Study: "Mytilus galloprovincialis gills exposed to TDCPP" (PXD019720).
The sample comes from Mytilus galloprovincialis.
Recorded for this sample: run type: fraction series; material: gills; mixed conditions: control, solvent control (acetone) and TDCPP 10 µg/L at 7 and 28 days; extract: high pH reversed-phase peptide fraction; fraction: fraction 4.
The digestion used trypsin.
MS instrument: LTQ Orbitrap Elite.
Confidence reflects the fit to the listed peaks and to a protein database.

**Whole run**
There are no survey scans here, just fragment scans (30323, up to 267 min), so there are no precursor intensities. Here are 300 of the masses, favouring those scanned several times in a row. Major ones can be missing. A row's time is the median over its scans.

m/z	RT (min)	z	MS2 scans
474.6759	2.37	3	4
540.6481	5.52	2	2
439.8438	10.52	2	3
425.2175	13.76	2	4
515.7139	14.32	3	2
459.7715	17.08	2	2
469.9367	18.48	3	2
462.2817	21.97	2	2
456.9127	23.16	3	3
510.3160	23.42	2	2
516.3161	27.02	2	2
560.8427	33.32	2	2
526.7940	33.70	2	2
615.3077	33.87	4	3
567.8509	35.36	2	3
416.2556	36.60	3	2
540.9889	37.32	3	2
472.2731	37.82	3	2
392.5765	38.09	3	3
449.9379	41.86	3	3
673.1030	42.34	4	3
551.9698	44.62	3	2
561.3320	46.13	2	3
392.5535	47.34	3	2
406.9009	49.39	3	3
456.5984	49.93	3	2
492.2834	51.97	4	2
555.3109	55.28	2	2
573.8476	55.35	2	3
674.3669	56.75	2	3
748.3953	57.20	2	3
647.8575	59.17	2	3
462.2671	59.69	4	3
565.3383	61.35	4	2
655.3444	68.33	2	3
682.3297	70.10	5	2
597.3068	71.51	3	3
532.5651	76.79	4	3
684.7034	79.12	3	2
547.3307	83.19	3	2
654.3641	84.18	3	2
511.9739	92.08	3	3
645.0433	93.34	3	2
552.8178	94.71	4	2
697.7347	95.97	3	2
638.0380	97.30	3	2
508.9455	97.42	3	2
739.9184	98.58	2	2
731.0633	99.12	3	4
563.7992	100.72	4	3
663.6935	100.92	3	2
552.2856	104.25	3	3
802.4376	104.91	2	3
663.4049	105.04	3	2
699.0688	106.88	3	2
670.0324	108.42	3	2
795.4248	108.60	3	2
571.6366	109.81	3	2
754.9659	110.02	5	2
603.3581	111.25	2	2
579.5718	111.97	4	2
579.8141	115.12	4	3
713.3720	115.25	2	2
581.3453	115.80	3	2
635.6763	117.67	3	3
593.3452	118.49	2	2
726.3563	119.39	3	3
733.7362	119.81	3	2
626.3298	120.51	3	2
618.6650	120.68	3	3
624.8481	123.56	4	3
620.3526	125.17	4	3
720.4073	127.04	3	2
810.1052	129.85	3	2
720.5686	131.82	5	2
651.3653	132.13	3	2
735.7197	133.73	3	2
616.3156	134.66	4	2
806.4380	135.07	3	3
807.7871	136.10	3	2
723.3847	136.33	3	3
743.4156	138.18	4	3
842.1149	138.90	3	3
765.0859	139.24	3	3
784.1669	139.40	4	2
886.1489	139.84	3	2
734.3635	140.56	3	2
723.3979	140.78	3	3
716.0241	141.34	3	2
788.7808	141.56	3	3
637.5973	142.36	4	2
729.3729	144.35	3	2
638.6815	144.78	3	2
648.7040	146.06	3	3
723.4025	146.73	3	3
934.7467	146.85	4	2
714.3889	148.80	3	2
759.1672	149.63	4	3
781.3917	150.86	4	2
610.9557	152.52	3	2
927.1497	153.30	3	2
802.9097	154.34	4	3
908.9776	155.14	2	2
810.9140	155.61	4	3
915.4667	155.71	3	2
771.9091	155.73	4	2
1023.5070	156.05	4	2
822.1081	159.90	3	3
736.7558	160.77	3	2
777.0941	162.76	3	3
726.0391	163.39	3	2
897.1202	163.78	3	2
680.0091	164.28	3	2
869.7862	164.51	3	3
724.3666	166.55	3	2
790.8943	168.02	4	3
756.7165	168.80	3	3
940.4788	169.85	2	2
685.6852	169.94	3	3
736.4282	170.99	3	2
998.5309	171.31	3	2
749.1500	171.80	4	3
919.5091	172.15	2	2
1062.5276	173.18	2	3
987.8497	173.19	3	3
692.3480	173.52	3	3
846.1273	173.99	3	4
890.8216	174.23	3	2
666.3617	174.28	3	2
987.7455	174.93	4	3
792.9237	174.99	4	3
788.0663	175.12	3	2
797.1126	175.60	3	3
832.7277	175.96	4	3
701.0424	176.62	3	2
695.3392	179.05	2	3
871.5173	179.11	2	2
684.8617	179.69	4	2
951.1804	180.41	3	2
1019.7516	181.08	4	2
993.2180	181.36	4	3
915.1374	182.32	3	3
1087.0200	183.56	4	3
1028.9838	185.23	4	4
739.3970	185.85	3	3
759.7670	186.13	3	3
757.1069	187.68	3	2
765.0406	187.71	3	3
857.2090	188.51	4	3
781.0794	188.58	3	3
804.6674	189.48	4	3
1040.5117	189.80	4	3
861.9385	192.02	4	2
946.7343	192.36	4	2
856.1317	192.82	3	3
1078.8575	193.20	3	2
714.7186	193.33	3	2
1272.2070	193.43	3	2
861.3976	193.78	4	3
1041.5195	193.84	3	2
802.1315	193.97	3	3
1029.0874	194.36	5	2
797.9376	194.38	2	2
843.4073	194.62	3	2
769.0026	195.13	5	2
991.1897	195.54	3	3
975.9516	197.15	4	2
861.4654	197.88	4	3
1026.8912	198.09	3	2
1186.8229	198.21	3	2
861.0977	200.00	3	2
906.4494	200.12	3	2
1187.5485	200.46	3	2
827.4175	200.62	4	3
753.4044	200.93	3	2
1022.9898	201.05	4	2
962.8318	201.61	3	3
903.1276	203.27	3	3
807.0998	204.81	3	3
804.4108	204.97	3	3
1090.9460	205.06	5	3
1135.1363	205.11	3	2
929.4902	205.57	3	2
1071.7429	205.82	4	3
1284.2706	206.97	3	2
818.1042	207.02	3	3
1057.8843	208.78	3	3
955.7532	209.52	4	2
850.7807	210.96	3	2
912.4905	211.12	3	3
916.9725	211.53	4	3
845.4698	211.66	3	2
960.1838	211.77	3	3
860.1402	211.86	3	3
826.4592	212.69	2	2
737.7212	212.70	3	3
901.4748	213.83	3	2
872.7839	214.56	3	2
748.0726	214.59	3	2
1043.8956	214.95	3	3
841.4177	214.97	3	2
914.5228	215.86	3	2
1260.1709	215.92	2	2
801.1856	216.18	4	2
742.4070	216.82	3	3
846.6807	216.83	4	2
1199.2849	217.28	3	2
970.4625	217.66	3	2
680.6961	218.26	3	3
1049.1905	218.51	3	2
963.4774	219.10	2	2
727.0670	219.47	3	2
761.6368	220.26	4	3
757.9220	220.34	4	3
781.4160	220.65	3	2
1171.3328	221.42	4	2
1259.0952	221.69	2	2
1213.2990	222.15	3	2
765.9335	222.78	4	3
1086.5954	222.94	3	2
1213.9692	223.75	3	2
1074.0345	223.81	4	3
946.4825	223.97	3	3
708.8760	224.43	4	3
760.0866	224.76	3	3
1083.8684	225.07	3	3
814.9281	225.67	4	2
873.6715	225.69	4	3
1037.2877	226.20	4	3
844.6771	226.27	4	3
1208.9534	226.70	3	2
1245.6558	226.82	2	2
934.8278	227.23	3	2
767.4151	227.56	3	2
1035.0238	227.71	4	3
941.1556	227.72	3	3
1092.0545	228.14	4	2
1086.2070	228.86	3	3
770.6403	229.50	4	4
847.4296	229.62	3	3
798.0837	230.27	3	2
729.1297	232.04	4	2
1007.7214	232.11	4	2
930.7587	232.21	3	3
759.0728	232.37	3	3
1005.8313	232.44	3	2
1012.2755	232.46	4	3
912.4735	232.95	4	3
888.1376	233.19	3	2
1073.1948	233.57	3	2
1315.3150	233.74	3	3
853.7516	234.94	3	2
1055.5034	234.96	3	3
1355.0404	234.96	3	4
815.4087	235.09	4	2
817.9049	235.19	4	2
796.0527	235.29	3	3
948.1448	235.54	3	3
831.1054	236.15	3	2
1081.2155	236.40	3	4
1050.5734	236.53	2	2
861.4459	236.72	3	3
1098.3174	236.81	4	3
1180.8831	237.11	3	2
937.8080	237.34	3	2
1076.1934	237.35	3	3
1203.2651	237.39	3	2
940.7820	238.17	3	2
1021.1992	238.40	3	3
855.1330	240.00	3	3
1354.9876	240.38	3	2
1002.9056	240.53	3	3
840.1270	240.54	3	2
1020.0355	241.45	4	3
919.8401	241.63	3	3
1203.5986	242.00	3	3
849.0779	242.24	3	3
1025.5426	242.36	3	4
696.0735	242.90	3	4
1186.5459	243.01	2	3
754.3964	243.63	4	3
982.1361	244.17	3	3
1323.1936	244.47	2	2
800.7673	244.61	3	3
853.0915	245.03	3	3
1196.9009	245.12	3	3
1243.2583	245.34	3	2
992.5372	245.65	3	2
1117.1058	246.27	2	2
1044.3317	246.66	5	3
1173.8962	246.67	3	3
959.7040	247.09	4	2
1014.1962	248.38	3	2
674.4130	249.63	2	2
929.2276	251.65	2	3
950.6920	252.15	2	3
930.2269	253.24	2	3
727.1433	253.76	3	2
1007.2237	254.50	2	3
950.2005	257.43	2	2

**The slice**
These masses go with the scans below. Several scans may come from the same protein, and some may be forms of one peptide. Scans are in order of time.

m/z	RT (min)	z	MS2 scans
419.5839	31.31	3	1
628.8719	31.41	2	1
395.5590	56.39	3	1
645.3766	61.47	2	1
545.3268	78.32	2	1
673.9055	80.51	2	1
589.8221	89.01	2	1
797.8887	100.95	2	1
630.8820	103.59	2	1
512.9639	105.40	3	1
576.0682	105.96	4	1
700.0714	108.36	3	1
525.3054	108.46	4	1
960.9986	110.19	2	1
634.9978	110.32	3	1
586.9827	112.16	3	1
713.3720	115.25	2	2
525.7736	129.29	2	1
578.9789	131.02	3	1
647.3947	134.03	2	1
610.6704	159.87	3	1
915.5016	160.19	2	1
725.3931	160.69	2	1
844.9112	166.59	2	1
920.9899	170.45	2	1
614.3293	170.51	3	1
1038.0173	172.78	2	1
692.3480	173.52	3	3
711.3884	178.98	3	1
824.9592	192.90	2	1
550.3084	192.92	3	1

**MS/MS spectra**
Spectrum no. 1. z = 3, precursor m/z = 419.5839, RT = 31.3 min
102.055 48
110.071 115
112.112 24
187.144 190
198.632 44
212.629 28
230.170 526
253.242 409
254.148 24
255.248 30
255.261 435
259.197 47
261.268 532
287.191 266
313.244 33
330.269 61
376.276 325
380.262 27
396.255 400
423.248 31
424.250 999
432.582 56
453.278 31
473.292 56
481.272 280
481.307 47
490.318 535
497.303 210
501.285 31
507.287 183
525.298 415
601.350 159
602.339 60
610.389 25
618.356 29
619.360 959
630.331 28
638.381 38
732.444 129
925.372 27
Match: [TMT6plex]-GHTIENK[TMT6plex] [0.99]
Source protein: EF-hand domain-containing protein (MGAL_10B074860, A0A8B6GHU1)
Fragment assignments: 102.055 imm(E) | 110.071 imm(H) | 212.629 b_2²⁺ | 230.170 cleaved tag | 254.148 b_3-H2O²⁺ | 259.197 a_1 | 287.191 b_1 | 376.276 y_1 | 396.255 a_2 | 424.250 b_2 | 473.292 y_2-NH3 | 490.318 y_2 | 497.303 a_3 | 507.287 b_3-H2O | 525.298 b_3 | 601.350 y_3-H2O | 602.339 y_3-NH3 | 610.389 a_4 | 619.360 y_3 | 638.381 b_4 | 732.444 y_4

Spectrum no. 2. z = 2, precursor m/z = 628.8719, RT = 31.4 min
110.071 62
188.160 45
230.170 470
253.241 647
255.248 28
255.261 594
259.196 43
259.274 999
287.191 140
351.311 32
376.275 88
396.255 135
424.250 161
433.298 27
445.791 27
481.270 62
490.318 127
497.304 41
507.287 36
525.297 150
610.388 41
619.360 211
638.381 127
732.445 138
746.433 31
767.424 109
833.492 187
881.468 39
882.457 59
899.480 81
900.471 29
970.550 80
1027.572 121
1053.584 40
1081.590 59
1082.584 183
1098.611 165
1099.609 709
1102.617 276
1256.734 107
The same neutral mass as scan 1, in a different charge state and at about the same time. Shared peaks include scan 1's b_1, b_2, b_3, b_4, y_1, y_2, y_3 and y_4.
Match: [TMT6plex]-GHTIENK[TMT6plex] [0.99]
Source protein: EF-hand domain-containing protein (MGAL_10B074860, A0A8B6GHU1)
Fragment assignments: 110.071 imm(H) | 230.170 cleaved tag | 259.196 a_1 | 287.191 b_1 | 376.275 y_1 | 396.255 a_2 | 424.250 b_2 | 490.318 y_2 | 497.304 a_3 | 507.287 b_3-H2O | 525.297 b_3 | 610.388 a_4 | 619.360 y_3 | 638.381 b_4 | 732.445 y_4 | 767.424 b_5 | 833.492 y_5 | 881.468 b_6 | 970.550 y_6 | 1256.734 precursor

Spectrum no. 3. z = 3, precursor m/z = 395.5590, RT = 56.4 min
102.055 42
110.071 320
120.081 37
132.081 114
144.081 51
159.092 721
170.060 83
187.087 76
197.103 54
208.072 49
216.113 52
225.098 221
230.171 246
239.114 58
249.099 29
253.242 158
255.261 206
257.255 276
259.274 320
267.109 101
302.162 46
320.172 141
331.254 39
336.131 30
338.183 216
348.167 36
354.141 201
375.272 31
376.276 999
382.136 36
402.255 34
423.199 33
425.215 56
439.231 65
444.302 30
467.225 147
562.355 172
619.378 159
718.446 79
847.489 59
Match: LSHEVGWK[TMT6plex] [0.99]
Source protein: Large ribosomal subunit protein uL13 (MGAL_10B071448, A0A8B6G7J5)
Fragment assignments: 102.055 imm(E) | 110.071 imm(H) | 159.092 imm(W) | 197.103 int(SH-CO) | 225.098 int(SH) | 230.171 cleaved tag | 239.114 int(HE-CO) | 249.099 int(HE-H2O) | 267.109 int(HE) | 320.172 b_3-H2O | 336.131 int(SHE-H2O) | 338.183 b_3 | 354.141 int(SHE) | 376.276 y_1 | 423.199 int(HEVG) | 439.231 a_4 | 467.225 b_4 | 562.355 y_2 | 619.378 y_3 | 718.446 y_4 | 847.489 y_5

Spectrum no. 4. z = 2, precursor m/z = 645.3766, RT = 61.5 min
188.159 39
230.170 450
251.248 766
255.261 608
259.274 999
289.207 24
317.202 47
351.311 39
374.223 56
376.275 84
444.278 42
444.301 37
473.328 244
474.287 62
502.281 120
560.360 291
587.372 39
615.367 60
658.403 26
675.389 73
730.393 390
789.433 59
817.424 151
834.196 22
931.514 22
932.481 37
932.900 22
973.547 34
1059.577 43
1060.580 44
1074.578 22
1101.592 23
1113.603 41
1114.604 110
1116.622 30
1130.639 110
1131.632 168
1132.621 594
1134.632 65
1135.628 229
Match: [TMT6plex]-SGQLDSPK[TMT6plex] [0.99]
Source protein: Trans-1,2-dihydrobenzene-1,2-diol dehydrogenase (MGAL_10B091397, A0A8B6GTY8)
Fragment assignments: 230.170 cleaved tag | 289.207 a_1 | 317.202 b_1 | 374.223 b_2 | 376.275 y_1 | 473.328 y_2 | 474.287 a_3 | 502.281 b_3 | 560.360 y_3 | 587.372 a_4 | 615.367 b_4 | 675.389 y_4 | 730.393 b_5 | 789.433 a_6 | 817.424 b_6 | 973.547 y_7

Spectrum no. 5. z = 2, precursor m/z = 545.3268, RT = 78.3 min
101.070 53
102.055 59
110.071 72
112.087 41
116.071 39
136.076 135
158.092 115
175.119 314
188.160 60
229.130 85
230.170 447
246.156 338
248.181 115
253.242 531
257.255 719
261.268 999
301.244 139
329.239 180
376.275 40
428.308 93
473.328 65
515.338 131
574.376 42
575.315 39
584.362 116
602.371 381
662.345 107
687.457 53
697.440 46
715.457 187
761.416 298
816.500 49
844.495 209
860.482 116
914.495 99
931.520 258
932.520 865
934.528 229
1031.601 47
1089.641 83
Match: [TMT6plex]-VVSSLEAR [0.99]
Source protein: Large ribosomal subunit protein uL13 (MGAL_10B071448, A0A8B6G7J5)
Fragment assignments: 102.055 imm(E) | 112.087 imm(R-NH3) | 158.092 y_1-NH3 | 175.119 y_1 | 229.130 y_2-NH3 | 230.170 cleaved tag | 246.156 y_2 | 301.244 a_1 | 329.239 b_1 | 428.308 b_2 | 515.338 b_3 | 574.376 a_4 | 575.315 y_5 | 584.362 b_4-H2O | 602.371 b_4 | 662.345 y_6 | 687.457 a_5 | 697.440 b_5-H2O | 715.457 b_5 | 761.416 y_7 | 816.500 a_6 | 844.495 b_6 | 1089.641 precursor

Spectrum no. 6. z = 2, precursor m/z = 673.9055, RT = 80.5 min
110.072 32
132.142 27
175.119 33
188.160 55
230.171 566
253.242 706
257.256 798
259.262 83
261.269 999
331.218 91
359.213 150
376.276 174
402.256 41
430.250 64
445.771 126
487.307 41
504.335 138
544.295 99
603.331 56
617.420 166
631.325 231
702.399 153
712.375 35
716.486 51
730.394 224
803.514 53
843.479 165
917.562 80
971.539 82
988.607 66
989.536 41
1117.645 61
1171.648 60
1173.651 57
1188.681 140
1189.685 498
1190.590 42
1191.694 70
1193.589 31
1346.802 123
Match: [TMT6plex]-EANSVLQK[TMT6plex] [0.99]
Source protein: IMP dehydrogenase (MGAL_10B076411, A0A8B6CTM6)
Fragment assignments: 230.171 cleaved tag | 331.218 a_1 | 359.213 b_1 | 376.276 y_1 | 430.250 b_2 | 487.307 y_2-NH3 | 504.335 y_2 | 544.295 b_3 | 603.331 a_4 | 617.420 y_3 | 631.325 b_4 | 702.399 a_5 | 716.486 y_4 | 730.394 b_5 | 803.514 y_5 | 843.479 b_6 | 917.562 y_6 | 971.539 b_7 | 988.607 y_7 | 1346.802 precursor

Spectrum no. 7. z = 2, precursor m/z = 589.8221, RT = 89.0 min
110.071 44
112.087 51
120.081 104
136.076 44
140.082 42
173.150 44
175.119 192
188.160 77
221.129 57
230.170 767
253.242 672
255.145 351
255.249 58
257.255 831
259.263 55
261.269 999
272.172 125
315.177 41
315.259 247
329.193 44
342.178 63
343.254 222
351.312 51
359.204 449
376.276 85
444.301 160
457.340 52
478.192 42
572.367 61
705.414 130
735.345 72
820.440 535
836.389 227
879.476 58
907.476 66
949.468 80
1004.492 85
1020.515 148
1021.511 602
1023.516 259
Match: [TMT6plex]-ITFNDSPR [0.99]
Source protein: Plasminogen activator inhibitor 1 RNA-binding protein (MGAL_10B051678, A0A8B6ETX6)
Fragment assignments: 112.087 imm(R-NH3) | 120.081 imm(F) | 175.119 y_1 | 230.170 cleaved tag | 255.145 y_2-NH3 | 272.172 y_2 | 315.259 a_1 | 342.178 y_3-NH3 | 343.254 b_1 | 359.204 y_3 | 444.301 b_2 | 478.192 int(TFND) | 705.414 b_4 | 735.345 y_6 | 820.440 b_5 | 836.389 y_7 | 879.476 a_6 | 907.476 b_6

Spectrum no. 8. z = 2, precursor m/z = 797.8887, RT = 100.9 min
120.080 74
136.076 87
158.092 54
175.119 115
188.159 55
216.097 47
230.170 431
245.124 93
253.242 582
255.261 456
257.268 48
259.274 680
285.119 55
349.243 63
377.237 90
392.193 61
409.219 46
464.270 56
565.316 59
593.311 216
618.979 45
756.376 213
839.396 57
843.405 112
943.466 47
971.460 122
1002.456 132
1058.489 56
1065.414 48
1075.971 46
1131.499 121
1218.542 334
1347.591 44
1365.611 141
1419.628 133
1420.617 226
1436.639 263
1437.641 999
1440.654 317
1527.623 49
Match: [TMT6plex]-FSEYSQSQFSR [0.99]
Source protein: LHFPL tetraspan subfamily member 3 protein (MGAL_10B022061, A0A8B6F9S5)
Fragment assignments: 120.080 imm(F) | 136.076 imm(Y) | 158.092 y_1-NH3 | 175.119 y_1 | 230.170 cleaved tag | 245.124 y_2-NH3 | 349.243 a_1 | 377.237 b_1 | 392.193 y_3-NH3 | 409.219 y_3 | 464.270 b_2 | 565.316 a_3 | 593.311 b_3 | 756.376 b_4 | 839.396 y_7 | 843.405 b_5 | 943.466 a_6 | 971.460 b_6 | 1002.456 y_8 | 1058.489 b_7 | 1131.499 y_9 | 1218.542 y_10

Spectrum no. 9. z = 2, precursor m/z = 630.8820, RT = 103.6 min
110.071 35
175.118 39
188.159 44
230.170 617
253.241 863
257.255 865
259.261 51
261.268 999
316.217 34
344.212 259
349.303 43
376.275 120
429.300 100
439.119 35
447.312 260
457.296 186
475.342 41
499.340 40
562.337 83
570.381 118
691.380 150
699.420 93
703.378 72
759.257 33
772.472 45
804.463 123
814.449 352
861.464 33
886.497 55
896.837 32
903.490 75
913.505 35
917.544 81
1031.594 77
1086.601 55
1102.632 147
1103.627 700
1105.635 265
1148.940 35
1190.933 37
Match: [TMT6plex]-NLLEDAK[TMT6plex] [0.99]
Source protein: Transcription elongation regulator 1 (MGAL_10B061028, A0A8B6FQY8)
Fragment assignments: 230.170 cleaved tag | 316.217 a_1 | 344.212 b_1 | 376.275 y_1 | 429.300 a_2 | 447.312 y_2 | 457.296 b_2 | 562.337 y_3 | 570.381 b_3 | 691.380 y_4 | 699.420 b_4 | 804.463 y_5 | 814.449 b_5 | 917.544 y_6

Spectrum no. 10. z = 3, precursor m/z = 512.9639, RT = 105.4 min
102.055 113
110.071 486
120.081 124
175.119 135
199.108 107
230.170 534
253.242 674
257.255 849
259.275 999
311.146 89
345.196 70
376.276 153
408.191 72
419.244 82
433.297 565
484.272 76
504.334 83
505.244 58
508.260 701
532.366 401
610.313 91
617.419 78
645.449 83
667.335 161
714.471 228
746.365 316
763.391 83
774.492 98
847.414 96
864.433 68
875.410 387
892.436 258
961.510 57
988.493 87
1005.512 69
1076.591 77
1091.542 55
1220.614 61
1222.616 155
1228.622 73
Match: [TMT6plex]-DRFDEIVGK[TMT6plex] [0.99]
Source protein: GPR158/179 extracellular domain-containing protein (MGAL_10B009513, A0A8B6DC29)
Fragment assignments: 102.055 imm(E) | 120.081 imm(F) | 230.170 cleaved tag | 345.196 b_1 | 376.276 y_1 | 433.297 y_2 | 484.272 b_2-NH3 | 532.366 y_3 | 645.449 y_4 | 746.365 b_4-NH3 | 763.391 b_4 | 774.492 y_5 | 875.410 b_5-NH3 | 892.436 b_5 | 988.493 b_6-NH3 | 1005.512 b_6

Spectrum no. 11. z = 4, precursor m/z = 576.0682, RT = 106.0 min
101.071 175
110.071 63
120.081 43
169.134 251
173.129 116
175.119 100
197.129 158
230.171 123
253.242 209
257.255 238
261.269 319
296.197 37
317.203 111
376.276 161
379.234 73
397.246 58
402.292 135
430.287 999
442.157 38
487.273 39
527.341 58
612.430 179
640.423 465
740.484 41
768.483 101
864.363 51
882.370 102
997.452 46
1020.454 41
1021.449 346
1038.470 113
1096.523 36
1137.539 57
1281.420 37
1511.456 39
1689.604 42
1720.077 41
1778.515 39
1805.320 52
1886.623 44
Match: [TMT6plex]-SIPIQPVVTVPGGDDRHER [0.90]
Source protein: LHFPL tetraspan subfamily member 3 protein (MGAL_10B022061, A0A8B6F9S5)
Fragment assignments: 101.071 imm(Q) | 110.071 imm(H) | 169.134 int(PV-CO) | 175.119 y_1 | 197.129 int(PV) | 230.171 cleaved tag | 296.197 int(PVV) | 317.203 b_1 | 397.246 int(PVVT) | 402.292 a_2 | 430.287 b_2 | 442.157 int(PGGDD) | 527.341 b_3 | 612.430 a_4 | 640.423 b_4 | 740.484 a_5 | 768.483 b_5 | 1020.454 y_9-H2O | 1021.449 y_9-NH3 | 1038.470 y_9 | 1137.539 y_10

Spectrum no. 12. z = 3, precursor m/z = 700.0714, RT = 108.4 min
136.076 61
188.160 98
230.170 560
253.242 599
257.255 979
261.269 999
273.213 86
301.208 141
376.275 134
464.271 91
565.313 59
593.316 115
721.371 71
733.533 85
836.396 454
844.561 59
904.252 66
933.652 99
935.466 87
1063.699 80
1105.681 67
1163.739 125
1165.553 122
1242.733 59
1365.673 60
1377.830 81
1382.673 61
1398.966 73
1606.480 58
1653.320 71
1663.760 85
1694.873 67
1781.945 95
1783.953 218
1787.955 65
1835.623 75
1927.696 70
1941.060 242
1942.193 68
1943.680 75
Match: [TMT6plex]-AYEQDVTESLK[TMT6plex]K[TMT6plex] [0.99]
Source protein: EF-hand domain-containing protein (MGAL_10B074860, A0A8B6GHU1)
Fragment assignments: 136.076 imm(Y) | 230.170 cleaved tag | 273.213 a_1 | 301.208 b_1 | 376.275 y_1 | 464.271 b_2 | 565.313 a_3 | 593.316 b_3 | 721.371 b_4 | 733.533 y_2 | 836.396 b_5 | 933.652 y_4 | 935.466 b_6 | 1163.739 y_6 | 1165.553 b_8 | 1365.673 b_10 | 1377.830 y_8

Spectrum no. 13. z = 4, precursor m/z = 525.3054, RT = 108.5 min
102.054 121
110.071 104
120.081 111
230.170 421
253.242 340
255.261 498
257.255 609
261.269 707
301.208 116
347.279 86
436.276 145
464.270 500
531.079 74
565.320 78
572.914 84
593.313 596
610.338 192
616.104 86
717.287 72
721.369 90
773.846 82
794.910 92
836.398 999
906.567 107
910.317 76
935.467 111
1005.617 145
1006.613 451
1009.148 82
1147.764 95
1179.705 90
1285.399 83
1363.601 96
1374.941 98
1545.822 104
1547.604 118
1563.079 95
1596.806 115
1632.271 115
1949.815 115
Same neutral mass as scan 12, at another charge and at about the same time. The peaks in common include scan 12's b_1, b_2, b_3, b_4, b_5 and b_6.
Match: [TMT6plex]-AYEQDVTESLK[TMT6plex]K[TMT6plex] [0.99]
Source protein: EF-hand domain-containing protein (MGAL_10B074860, A0A8B6GHU1)
Fragment assignments: 102.054 imm(E) | 230.170 cleaved tag | 301.208 b_1 | 436.276 a_2 | 464.270 b_2 | 565.320 a_3 | 593.313 b_3 | 721.369 b_4 | 836.398 b_5 | 935.467 b_6

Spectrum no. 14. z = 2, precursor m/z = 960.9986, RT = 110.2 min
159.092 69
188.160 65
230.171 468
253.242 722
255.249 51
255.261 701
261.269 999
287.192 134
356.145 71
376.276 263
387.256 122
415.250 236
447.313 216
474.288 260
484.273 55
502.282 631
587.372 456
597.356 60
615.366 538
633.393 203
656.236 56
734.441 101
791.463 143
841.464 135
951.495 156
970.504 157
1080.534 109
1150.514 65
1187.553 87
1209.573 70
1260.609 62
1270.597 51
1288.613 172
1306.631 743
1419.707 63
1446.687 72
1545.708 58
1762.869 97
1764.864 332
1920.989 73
Match: [TMT6plex]-GQSLPEEC[Carbamidomethyl]GTWAK[TMT6plex] [0.99]
Source protein: EF-hand domain-containing protein (MGAL_10B074860, A0A8B6GHU1)
Fragment assignments: 159.092 imm(W) | 230.171 cleaved tag | 287.192 b_1 | 356.145 int(PEE) | 376.276 y_1 | 387.256 a_2 | 415.250 b_2 | 447.313 y_2 | 474.288 a_3 | 484.273 b_3-H2O | 502.282 b_3 | 587.372 a_4 | 597.356 b_4-H2O | 615.366 b_4 | 633.393 y_3 | 734.441 y_4 | 791.463 y_5 | 841.464 b_6 | 951.495 y_6 | 970.504 b_7 | 1080.534 y_7 | 1187.553 b_9 | 1209.573 y_8 | 1260.609 a_10 | 1270.597 b_10-H2O | 1288.613 b_10 | 1306.631 y_9 | 1419.707 y_10 | 1545.708 b_12 | 1920.989 precursor

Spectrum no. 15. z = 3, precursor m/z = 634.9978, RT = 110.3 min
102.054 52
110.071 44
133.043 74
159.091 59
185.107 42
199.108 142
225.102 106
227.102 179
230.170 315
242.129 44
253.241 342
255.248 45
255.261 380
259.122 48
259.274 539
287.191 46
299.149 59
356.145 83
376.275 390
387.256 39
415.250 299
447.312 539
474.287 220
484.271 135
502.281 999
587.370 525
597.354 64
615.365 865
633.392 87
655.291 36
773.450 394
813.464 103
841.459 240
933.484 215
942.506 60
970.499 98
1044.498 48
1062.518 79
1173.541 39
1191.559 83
Relative to scan 14, this peptide measures about 18.01 Da lighter. Shared peaks include that scan's b_2, b_3, b_4, b_6, b_7, y_1, y_2 and y_3. Moved by the same mass: scan 14's y_5 to 773.450, y_6 to 933.484, y_7 to 1062.518, y_8 to 1191.559.
Match: [TMT6plex]-GQSLPEEC[Carbamidomethyl]GT[Dehydrated]WAK[TMT6plex] [0.90]
Source protein: EF-hand domain-containing protein (MGAL_10B074860, A0A8B6GHU1)
Fragment assignments: 102.054 imm(E) | 133.043 imm(C(cam)) | 159.091 imm(W) | 199.108 int(PE-CO) | 227.102 int(PE) | 230.170 cleaved tag | 287.191 b_1 | 356.145 int(PEE) | 376.275 y_1 | 387.256 a_2 | 415.250 b_2 | 447.312 y_2 | 474.287 a_3 | 484.271 b_3-H2O | 502.281 b_3 | 587.370 a_4 | 597.354 b_4-H2O | 615.365 b_4 | 633.392 y_3 | 773.450 y_5 | 813.464 a_6 | 841.459 b_6 | 933.484 y_6 | 942.506 a_7 | 970.499 b_7 | 1062.518 y_7 | 1191.559 y_8

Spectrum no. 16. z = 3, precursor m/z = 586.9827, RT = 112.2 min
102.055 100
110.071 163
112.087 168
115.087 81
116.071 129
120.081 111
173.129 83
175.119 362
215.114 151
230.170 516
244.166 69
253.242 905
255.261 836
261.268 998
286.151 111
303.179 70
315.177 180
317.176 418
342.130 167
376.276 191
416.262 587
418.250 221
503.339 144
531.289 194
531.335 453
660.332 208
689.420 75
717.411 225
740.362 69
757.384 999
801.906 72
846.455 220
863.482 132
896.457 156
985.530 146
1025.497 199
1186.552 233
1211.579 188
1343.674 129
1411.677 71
Match: [TMT6plex]-TSLWERPEDLAGR [0.99]
Source protein: Transcription elongation regulator 1 (MGAL_10B061028, A0A8B6FQY8)
Fragment assignments: 102.055 imm(E) | 112.087 imm(R-NH3) | 175.119 y_1 | 215.114 y_2-NH3 | 230.170 cleaved tag | 286.151 y_3-NH3 | 303.179 y_3 | 342.130 int(PED) | 416.262 y_4 | 418.250 b_2 | 503.339 a_3 | 531.289 y_5 | 531.335 b_3 | 660.332 y_6 | 689.420 a_4 | 717.411 b_4 | 740.362 y_7-NH3 | 757.384 y_7 | 846.455 b_5 | 896.457 y_8-NH3 | 985.530 b_6-NH3 | 1025.497 y_9-NH3 | 1211.579 y_10-NH3 | 1343.674 b_9

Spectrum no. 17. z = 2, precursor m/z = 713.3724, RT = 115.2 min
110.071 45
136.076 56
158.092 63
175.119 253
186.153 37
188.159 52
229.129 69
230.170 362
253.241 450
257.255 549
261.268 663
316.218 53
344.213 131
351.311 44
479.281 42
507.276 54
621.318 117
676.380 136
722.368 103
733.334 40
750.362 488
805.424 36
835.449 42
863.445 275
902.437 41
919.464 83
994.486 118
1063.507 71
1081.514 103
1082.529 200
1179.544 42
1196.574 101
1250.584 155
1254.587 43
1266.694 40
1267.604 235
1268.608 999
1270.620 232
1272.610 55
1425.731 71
Match: [TMT6plex]-NYNELMSVAR [0.99]
Source protein: Collagen, type XVIII, alpha (MGAL_10B039461, A0A8B6F7Q1)
Fragment assignments: 136.076 imm(Y) | 158.092 y_1-NH3 | 175.119 y_1 | 229.129 y_2-NH3 | 230.170 cleaved tag | 316.218 a_1 | 344.213 b_1 | 479.281 a_2 | 507.276 b_2 | 621.318 b_3 | 676.380 y_6 | 722.368 a_4 | 733.334 b_4-NH3 | 750.362 b_4 | 805.424 y_7 | 835.449 a_5 | 863.445 b_5 | 902.437 y_8-NH3 | 919.464 y_8 | 994.486 b_6 | 1063.507 b_7-H2O | 1081.514 b_7 | 1082.529 y_9 | 1425.731 precursor

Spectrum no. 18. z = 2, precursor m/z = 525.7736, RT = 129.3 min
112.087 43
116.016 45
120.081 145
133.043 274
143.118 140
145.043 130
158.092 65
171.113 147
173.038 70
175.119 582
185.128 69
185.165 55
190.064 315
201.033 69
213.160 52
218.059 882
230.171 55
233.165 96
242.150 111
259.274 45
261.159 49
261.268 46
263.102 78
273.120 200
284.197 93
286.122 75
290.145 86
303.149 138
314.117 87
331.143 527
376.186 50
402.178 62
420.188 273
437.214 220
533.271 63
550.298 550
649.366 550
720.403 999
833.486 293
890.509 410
Match: C[Carbamidomethyl]GLAVLFDR [0.99]
Source protein: EF-hand domain-containing protein (MGAL_10B074860, A0A8B6GHU1)
Fragment assignments: 112.087 imm(R-NH3) | 120.081 imm(F) | 133.043 a_1 | 143.118 int(GL-CO) | 158.092 y_1-NH3 | 171.113 int(GL) | 175.119 y_1 | 185.128 int(LA) | 185.165 int(VL-CO) | 190.064 a_2 | 213.160 int(VL) | 218.059 b_2 | 233.165 int(LF-CO) | 242.150 int(GLA) | 261.159 int(LF) | 263.102 int(FD) | 273.120 y_2-NH3 | 284.197 int(LAV) | 290.145 y_2 | 303.149 a_3 | 331.143 b_3 | 376.186 int(LFD) | 402.178 b_4 | 420.188 y_3-NH3 | 437.214 y_3 | 533.271 y_4-NH3 | 550.298 y_4 | 649.366 y_5 | 720.403 y_6 | 833.486 y_7 | 890.509 y_8

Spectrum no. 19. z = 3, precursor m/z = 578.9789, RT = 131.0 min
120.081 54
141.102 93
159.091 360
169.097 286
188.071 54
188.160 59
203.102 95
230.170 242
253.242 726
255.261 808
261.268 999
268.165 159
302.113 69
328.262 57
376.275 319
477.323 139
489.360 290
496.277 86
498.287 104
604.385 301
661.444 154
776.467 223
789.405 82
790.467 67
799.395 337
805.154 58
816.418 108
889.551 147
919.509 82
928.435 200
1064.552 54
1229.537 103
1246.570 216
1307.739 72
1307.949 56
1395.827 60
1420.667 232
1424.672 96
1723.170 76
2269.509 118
Match: [TMT6plex]-ERWDEWDLK[TMT6plex] [0.99]
Source protein: EF-hand domain-containing protein (MGAL_10B074860, A0A8B6GHU1)
Fragment assignments: 159.091 imm(W) | 230.170 cleaved tag | 376.275 y_1 | 489.360 y_2 | 498.287 b_2-NH3 | 604.385 y_3 | 790.467 y_4 | 799.395 b_4-NH3 | 816.418 b_4 | 919.509 y_5 | 928.435 b_5-NH3 | 1229.537 b_7-NH3 | 1246.570 b_7

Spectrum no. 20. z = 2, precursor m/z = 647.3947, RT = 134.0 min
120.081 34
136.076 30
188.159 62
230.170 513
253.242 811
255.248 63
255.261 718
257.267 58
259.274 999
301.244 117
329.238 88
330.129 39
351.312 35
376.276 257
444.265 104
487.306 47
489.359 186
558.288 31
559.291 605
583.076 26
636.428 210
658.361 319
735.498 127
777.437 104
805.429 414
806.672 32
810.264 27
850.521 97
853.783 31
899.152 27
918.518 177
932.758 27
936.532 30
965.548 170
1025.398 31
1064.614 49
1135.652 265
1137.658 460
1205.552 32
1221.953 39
Match: [TMT6plex]-VDDVFIK[TMT6plex] [0.99]
Source protein: EF-hand domain-containing protein (MGAL_10B074860, A0A8B6GHU1)
Fragment assignments: 120.081 imm(F) | 230.170 cleaved tag | 301.244 a_1 | 329.238 b_1 | 330.129 int(DDV) | 376.276 y_1 | 444.265 b_2 | 489.359 y_2 | 559.291 b_3 | 636.428 y_3 | 658.361 b_4 | 735.498 y_4 | 777.437 a_5 | 805.429 b_5 | 850.521 y_5 | 918.518 b_6 | 965.548 y_6

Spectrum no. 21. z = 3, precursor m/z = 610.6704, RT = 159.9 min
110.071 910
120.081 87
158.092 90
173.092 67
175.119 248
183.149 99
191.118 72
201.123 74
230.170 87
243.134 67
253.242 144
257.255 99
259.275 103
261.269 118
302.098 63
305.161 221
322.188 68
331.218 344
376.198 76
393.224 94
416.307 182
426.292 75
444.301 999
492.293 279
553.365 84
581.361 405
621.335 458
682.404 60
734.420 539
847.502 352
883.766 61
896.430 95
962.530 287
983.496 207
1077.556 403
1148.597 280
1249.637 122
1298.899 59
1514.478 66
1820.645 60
Match: [TMT6plex]-TIHTADDLLEVAFR [0.99]
Source protein: EF-hand domain-containing protein (MGAL_10B074860, A0A8B6GHU1)
Fragment assignments: 110.071 imm(H) | 120.081 imm(F) | 158.092 y_1-NH3 | 173.092 int(TA) | 175.119 y_1 | 230.170 cleaved tag | 243.134 int(LE) | 302.098 int(ADD) | 305.161 y_2-NH3 | 322.188 y_2 | 331.218 b_1 | 376.198 y_3-NH3 | 393.224 y_3 | 416.307 a_2 | 426.292 b_2-H2O | 444.301 b_2 | 492.293 y_4 | 553.365 a_3 | 581.361 b_3 | 621.335 y_5 | 682.404 b_4 | 734.420 y_6 | 847.502 y_7 | 962.530 y_8 | 983.496 b_7 | 1077.556 y_9 | 1148.597 y_10 | 1249.637 y_11

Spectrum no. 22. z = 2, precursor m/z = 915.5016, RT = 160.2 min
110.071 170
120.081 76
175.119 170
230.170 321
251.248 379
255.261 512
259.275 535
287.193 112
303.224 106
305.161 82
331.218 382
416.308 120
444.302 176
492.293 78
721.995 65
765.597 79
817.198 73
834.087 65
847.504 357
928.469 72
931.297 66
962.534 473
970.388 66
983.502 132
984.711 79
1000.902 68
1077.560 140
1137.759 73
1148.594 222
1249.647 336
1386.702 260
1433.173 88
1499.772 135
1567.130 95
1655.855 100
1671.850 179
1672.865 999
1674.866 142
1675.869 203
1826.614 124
Same neutral mass as scan 21, in a different charge state and at about the same time. Recurring here: scan 21's b_7, y_1, y_4, y_7, y_8, y_9, y_10 and y_11.
Match: [TMT6plex]-TIHTADDLLEVAFR [0.99]
Source protein: EF-hand domain-containing protein (MGAL_10B074860, A0A8B6GHU1)
Fragment assignments: 110.071 imm(H) | 120.081 imm(F) | 175.119 y_1 | 230.170 cleaved tag | 303.224 a_1 | 305.161 y_2-NH3 | 331.218 b_1 | 416.308 a_2 | 444.302 b_2 | 492.293 y_4 | 847.504 y_7 | 962.534 y_8 | 983.502 b_7 | 1077.560 y_9 | 1148.594 y_10 | 1249.647 y_11 | 1386.702 y_12 | 1499.772 y_13

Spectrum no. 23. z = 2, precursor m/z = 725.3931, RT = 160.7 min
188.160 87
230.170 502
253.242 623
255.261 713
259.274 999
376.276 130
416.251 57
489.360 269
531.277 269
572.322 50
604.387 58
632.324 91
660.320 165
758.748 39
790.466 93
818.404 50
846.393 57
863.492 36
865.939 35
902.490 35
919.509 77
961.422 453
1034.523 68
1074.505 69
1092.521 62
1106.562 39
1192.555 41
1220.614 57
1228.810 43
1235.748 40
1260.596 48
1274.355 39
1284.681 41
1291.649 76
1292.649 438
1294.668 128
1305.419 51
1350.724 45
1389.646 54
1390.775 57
Against scan 19, the neutral mass is about 285.14 Da lighter. Shared peaks include that scan's y_1, y_2, y_3, y_4 and y_5. Moved by the same mass: scan 19's b_4 to 531.277 (b_2 here), b_7 to 961.422 (b_5 here).
Match: [TMT6plex]-WDEWDLK[TMT6plex] [0.99]
Source protein: EF-hand domain-containing protein (MGAL_10B074860, A0A8B6GHU1)
Fragment assignments: 230.170 cleaved tag | 376.276 y_1 | 416.251 b_1 | 489.360 y_2 | 531.277 b_2 | 604.387 y_3 | 632.324 a_3 | 660.320 b_3 | 790.466 y_4 | 818.404 a_4 | 846.393 b_4 | 902.490 y_5-NH3 | 919.509 y_5 | 961.422 b_5 | 1074.505 b_6

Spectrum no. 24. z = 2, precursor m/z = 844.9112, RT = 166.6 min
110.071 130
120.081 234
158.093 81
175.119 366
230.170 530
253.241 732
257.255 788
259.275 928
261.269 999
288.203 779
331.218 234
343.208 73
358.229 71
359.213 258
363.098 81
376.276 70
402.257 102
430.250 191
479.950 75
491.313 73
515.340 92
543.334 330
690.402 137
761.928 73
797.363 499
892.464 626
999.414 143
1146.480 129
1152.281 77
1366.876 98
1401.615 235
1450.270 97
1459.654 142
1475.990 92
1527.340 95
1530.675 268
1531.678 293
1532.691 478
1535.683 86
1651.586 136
Match: [TMT6plex]-EALFSDFC[Carbamidomethyl]SDLR [0.99]
Source protein: Transcription elongation regulator 1 (MGAL_10B061028, A0A8B6FQY8)
Fragment assignments: 120.081 imm(F) | 158.093 y_1-NH3 | 175.119 y_1 | 230.170 cleaved tag | 288.203 y_2 | 331.218 a_1 | 359.213 b_1 | 363.098 int(C[Carbamidomethyl]SD) | 402.257 a_2 | 430.250 b_2 | 515.340 a_3 | 543.334 b_3 | 690.402 b_4 | 797.363 y_6 | 892.464 b_6 | 999.414 y_8 | 1146.480 y_9 | 1401.615 b_10

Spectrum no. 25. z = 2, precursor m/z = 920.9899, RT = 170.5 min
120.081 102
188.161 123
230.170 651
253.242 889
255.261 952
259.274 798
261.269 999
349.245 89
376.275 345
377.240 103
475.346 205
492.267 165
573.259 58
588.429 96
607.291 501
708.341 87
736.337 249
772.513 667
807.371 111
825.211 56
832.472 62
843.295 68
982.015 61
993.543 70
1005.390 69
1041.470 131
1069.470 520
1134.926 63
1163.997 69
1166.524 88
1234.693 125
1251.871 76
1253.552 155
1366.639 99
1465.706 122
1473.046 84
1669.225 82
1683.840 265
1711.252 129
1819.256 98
Match: [TMT6plex]-FDDEADFPSLVK[TMT6plex] [0.99]
Source protein: Plasminogen activator inhibitor 1 RNA-binding protein (MGAL_10B051678, A0A8B6ETX6)
Fragment assignments: 120.081 imm(F) | 230.170 cleaved tag | 349.245 a_1 | 376.275 y_1 | 377.240 b_1 | 475.346 y_2 | 492.267 b_2 | 588.429 y_3 | 607.291 b_3 | 708.341 a_4 | 736.337 b_4 | 772.513 y_5 | 807.371 b_5 | 1041.470 a_7 | 1069.470 b_7 | 1166.524 b_8 | 1234.693 y_9 | 1253.552 b_9 | 1366.639 b_10 | 1465.706 b_11

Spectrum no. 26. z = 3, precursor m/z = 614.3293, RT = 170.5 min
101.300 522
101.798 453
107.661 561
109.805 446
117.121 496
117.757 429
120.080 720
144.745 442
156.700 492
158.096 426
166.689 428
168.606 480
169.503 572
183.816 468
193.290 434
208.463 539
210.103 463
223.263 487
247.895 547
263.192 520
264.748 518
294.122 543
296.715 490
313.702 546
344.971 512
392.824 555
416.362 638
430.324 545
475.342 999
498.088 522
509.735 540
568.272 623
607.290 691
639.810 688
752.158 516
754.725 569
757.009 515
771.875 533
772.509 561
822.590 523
Same neutral mass as scan 25, at another charge and at about the same time. Recurring here: that scan's b_3, y_2 and y_5.
Match: [TMT6plex]-FDDEADFPSLVK[TMT6plex] [0.90]
Source protein: Plasminogen activator inhibitor 1 RNA-binding protein (MGAL_10B051678, A0A8B6ETX6)
Fragment assignments: 120.080 imm(F) | 475.342 y_2 | 607.290 b_3 | 772.509 y_5

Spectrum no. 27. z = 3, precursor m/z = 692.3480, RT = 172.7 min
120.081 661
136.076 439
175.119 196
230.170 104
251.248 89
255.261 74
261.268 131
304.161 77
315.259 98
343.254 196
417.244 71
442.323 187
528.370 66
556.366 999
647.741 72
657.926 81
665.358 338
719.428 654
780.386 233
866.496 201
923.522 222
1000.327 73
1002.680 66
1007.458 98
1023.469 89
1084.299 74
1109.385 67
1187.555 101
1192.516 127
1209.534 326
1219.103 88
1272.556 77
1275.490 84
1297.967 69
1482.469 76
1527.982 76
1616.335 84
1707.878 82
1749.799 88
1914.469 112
Match: [TMT6plex]-LVNYFGENEDFTIER [0.99]
Source protein: EF-hand domain-containing protein (MGAL_10B074860, A0A8B6GHU1)
Fragment assignments: 120.081 imm(F) | 136.076 imm(Y) | 175.119 y_1 | 230.170 cleaved tag | 304.161 y_2 | 315.259 a_1 | 343.254 b_1 | 417.244 y_3 | 442.323 b_2 | 528.370 a_3 | 556.366 b_3 | 665.358 y_5 | 719.428 b_4 | 780.386 y_6 | 866.496 b_5 | 923.522 b_6 | 1023.469 y_8 | 1192.516 y_10-NH3 | 1209.534 y_10

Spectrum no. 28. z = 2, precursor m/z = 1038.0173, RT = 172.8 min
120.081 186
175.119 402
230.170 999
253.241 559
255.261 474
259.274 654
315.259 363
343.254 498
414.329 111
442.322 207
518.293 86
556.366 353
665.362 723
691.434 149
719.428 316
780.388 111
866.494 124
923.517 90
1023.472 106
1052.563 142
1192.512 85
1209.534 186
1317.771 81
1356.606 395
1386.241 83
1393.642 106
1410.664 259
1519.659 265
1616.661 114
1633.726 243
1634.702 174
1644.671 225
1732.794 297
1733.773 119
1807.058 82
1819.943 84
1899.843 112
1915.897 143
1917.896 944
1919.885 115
The same neutral mass as scan 27, in a different charge state and at about the same time. Shared peaks include that scan's b_4, b_5, b_6, y_1, y_5, y_6, y_8 and y_10.
Match: [TMT6plex]-LVNYFGENEDFTIER [0.99]
Source protein: EF-hand domain-containing protein (MGAL_10B074860, A0A8B6GHU1)
Fragment assignments: 120.081 imm(F) | 175.119 y_1 | 230.170 cleaved tag | 315.259 a_1 | 343.254 b_1 | 414.329 a_2 | 442.322 b_2 | 518.293 y_4 | 556.366 b_3 | 665.362 y_5 | 691.434 a_4 | 719.428 b_4 | 780.388 y_6 | 866.494 b_5 | 923.517 b_6 | 1023.472 y_8 | 1052.563 b_7 | 1192.512 y_10-NH3 | 1209.534 y_10 | 1356.606 y_11 | 1393.642 b_10-NH3 | 1410.664 b_10 | 1519.659 y_12 | 1633.726 y_13 | 1732.794 y_14

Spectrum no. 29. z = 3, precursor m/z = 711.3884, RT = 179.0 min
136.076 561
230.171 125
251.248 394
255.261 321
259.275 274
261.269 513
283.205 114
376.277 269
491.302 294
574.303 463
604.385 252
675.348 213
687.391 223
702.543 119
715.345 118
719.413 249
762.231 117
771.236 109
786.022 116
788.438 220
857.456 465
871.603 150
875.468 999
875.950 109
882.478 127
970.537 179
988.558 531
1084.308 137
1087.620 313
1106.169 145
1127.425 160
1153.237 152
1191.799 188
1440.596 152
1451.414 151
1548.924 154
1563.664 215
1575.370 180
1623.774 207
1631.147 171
Match: [TMT6plex]-TQDLTSIVYYDIDK[TMT6plex] [0.99]
Source protein: Collagen, type XVIII, alpha (MGAL_10B039461, A0A8B6F7Q1)
Fragment assignments: 136.076 imm(Y) | 230.171 cleaved tag | 376.277 y_1 | 491.302 y_2 | 574.303 b_3 | 604.385 y_3 | 687.391 b_4 | 719.413 y_4 | 788.438 b_5 | 857.456 b_6-H2O | 875.468 b_6 | 882.478 y_5 | 970.537 b_7-H2O | 988.558 b_7 | 1087.620 b_8

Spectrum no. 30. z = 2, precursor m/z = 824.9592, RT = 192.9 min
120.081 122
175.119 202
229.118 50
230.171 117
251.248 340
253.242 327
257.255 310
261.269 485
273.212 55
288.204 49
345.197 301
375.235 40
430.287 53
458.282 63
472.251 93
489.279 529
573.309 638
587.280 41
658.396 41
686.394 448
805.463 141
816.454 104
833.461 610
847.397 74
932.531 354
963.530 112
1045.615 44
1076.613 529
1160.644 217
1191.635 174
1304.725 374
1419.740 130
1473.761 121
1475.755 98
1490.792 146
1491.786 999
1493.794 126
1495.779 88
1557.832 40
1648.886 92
Match: [TMT6plex]-DLDLFVLDNSIR [0.99]
Source protein: EF-hand domain-containing protein (MGAL_10B074860, A0A8B6GHU1)
Fragment assignments: 120.081 imm(F) | 175.119 y_1 | 229.118 int(LD) | 230.171 cleaved tag | 288.204 y_2 | 345.197 b_1 | 375.235 y_3 | 430.287 a_2 | 458.282 b_2 | 472.251 y_4-NH3 | 489.279 y_4 | 573.309 b_3 | 587.280 y_5-NH3 | 658.396 a_4 | 686.394 b_4 | 805.463 a_5 | 816.454 y_7 | 833.461 b_5 | 932.531 b_6 | 963.530 y_8 | 1045.615 b_7 | 1076.613 y_9 | 1160.644 b_8 | 1191.635 y_10 | 1304.725 y_11

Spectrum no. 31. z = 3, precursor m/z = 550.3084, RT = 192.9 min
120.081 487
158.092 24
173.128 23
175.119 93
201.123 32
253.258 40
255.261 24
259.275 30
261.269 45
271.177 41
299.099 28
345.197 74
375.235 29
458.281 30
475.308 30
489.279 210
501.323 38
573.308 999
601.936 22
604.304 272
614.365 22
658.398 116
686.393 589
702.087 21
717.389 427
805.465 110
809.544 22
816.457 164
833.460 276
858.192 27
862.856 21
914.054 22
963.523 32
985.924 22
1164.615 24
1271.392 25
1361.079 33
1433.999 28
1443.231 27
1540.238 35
The same neutral mass as scan 30, in a different charge state and at about the same time. Shared peaks include scan 30's b_3, b_4, b_5, y_1, y_3, y_4, y_7 and y_8.
Match: [TMT6plex]-DLDLFVLDNSIR [0.99]
Source protein: EF-hand domain-containing protein (MGAL_10B074860, A0A8B6GHU1)
Fragment assignments: 120.081 imm(F) | 158.092 y_1-NH3 | 173.128 int(SI-CO) | 175.119 y_1 | 201.123 int(SI) | 271.177 y_2-NH3 | 345.197 b_1 | 375.235 y_3 | 458.281 b_2 | 489.279 y_4 | 573.308 b_3 | 604.304 y_5 | 658.398 a_4 | 686.393 b_4 | 717.389 y_6 | 805.465 a_5 | 816.457 y_7 | 833.460 b_5 | 963.523 y_8

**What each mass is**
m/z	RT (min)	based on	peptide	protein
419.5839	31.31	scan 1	[TMT6plex]-GHTIENK[TMT6plex]	EF-hand domain-containing protein (A0A8B6GHU1)
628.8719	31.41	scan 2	[TMT6plex]-GHTIENK[TMT6plex]	EF-hand domain-containing protein (A0A8B6GHU1)
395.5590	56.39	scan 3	LSHEVGWK[TMT6plex]	Large ribosomal subunit protein uL13 (A0A8B6G7J5)
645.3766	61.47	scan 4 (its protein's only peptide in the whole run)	[TMT6plex]-SGQLDSPK[TMT6plex]	Trans-1,2-dihydrobenzene-1,2-diol dehydrogenase (A0A8B6GTY8) (rests on one peptide)
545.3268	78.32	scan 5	[TMT6plex]-VVSSLEAR	Large ribosomal subunit protein uL13 (A0A8B6G7J5)
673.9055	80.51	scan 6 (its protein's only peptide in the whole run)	[TMT6plex]-EANSVLQK[TMT6plex]	IMP dehydrogenase (A0A8B6CTM6) (rests on one peptide)
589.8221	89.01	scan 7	[TMT6plex]-ITFNDSPR	Plasminogen activator inhibitor 1 RNA-binding protein (A0A8B6ETX6)
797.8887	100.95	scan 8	[TMT6plex]-FSEYSQSQFSR	LHFPL tetraspan subfamily member 3 protein (A0A8B6F9S5)
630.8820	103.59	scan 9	[TMT6plex]-NLLEDAK[TMT6plex]	Transcription elongation regulator 1 (A0A8B6FQY8)
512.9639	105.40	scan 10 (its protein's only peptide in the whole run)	[TMT6plex]-DRFDEIVGK[TMT6plex]	GPR158/179 extracellular domain-containing protein (A0A8B6DC29) (rests on one peptide)
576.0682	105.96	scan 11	[TMT6plex]-SIPIQPVVTVPGGDDRHER	LHFPL tetraspan subfamily member 3 protein (A0A8B6F9S5)
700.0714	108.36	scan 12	[TMT6plex]-AYEQDVTESLK[TMT6plex]K[TMT6plex]	EF-hand domain-containing protein (A0A8B6GHU1)
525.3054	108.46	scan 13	[TMT6plex]-AYEQDVTESLK[TMT6plex]K[TMT6plex]	EF-hand domain-containing protein (A0A8B6GHU1)
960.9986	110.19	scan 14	[TMT6plex]-GQSLPEEC[Carbamidomethyl]GTWAK[TMT6plex]	EF-hand domain-containing protein (A0A8B6GHU1)
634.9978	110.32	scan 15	[TMT6plex]-GQSLPEEC[Carbamidomethyl]GT[Dehydrated]WAK[TMT6plex]	EF-hand domain-containing protein (A0A8B6GHU1)
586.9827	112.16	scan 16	[TMT6plex]-TSLWERPEDLAGR	Transcription elongation regulator 1 (A0A8B6FQY8)
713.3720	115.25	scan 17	[TMT6plex]-NYNELMSVAR	Collagen, type XVIII, alpha (A0A8B6F7Q1)
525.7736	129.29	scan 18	C[Carbamidomethyl]GLAVLFDR	EF-hand domain-containing protein (A0A8B6GHU1)
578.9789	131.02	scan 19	[TMT6plex]-ERWDEWDLK[TMT6plex]	EF-hand domain-containing protein (A0A8B6GHU1)
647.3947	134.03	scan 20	[TMT6plex]-VDDVFIK[TMT6plex]	EF-hand domain-containing protein (A0A8B6GHU1)
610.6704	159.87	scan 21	[TMT6plex]-TIHTADDLLEVAFR	EF-hand domain-containing protein (A0A8B6GHU1)
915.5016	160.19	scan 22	[TMT6plex]-TIHTADDLLEVAFR	EF-hand domain-containing protein (A0A8B6GHU1)
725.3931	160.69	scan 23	[TMT6plex]-WDEWDLK[TMT6plex]	EF-hand domain-containing protein (A0A8B6GHU1)
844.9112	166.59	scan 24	[TMT6plex]-EALFSDFC[Carbamidomethyl]SDLR	Transcription elongation regulator 1 (A0A8B6FQY8)
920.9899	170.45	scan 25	[TMT6plex]-FDDEADFPSLVK[TMT6plex]	Plasminogen activator inhibitor 1 RNA-binding protein (A0A8B6ETX6)
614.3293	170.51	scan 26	[TMT6plex]-FDDEADFPSLVK[TMT6plex]	Plasminogen activator inhibitor 1 RNA-binding protein (A0A8B6ETX6)
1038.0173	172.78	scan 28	[TMT6plex]-LVNYFGENEDFTIER	EF-hand domain-containing protein (A0A8B6GHU1)
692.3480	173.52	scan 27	[TMT6plex]-LVNYFGENEDFTIER	EF-hand domain-containing protein (A0A8B6GHU1)
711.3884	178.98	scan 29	[TMT6plex]-TQDLTSIVYYDIDK[TMT6plex]	Collagen, type XVIII, alpha (A0A8B6F7Q1)
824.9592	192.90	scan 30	[TMT6plex]-DLDLFVLDNSIR	EF-hand domain-containing protein (A0A8B6GHU1)
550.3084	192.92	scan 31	[TMT6plex]-DLDLFVLDNSIR	EF-hand domain-containing protein (A0A8B6GHU1)

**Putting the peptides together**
- Scans 1, 2, 12, 13, 14, 15, 18, 19, 20, 21, 22, 23, 27, 28, 30 and 31: 10 peptides of EF-hand domain-containing protein (MGAL_10B074860, A0A8B6GHU1). These scans cover residues 16-27, 33-44, 53-59, 85-91, 220-232, 379-393, 417-425, 457-465 and 530-543 of its 558 residues.
- Scans 3 and 5: 2 peptides of Large ribosomal subunit protein uL13 (MGAL_10B071448, A0A8B6G7J5). These scans cover residues 142-149 and 153-160 of its 203 residues.
- Scans 7, 25 and 26: 2 peptides of Plasminogen activator inhibitor 1 RNA-binding protein (MGAL_10B051678, A0A8B6ETX6). These scans cover residues 92-99 and 134-145 of its 148 residues.
- Scans 8 and 11: 2 peptides of LHFPL tetraspan subfamily member 3 protein (MGAL_10B022061, A0A8B6F9S5). These scans cover residues 90-119 of its 127 residues.
- Scans 9, 16 and 24: 3 peptides of Transcription elongation regulator 1 (MGAL_10B061028, A0A8B6FQY8). These scans cover residues 458-470, 617-623 and 653-664 of its 988 residues.
- Scans 17 and 29: 2 peptides of Collagen, type XVIII, alpha (MGAL_10B039461, A0A8B6F7Q1). These scans cover residues 1242-1251 and 1371-1384 of its 1499 residues.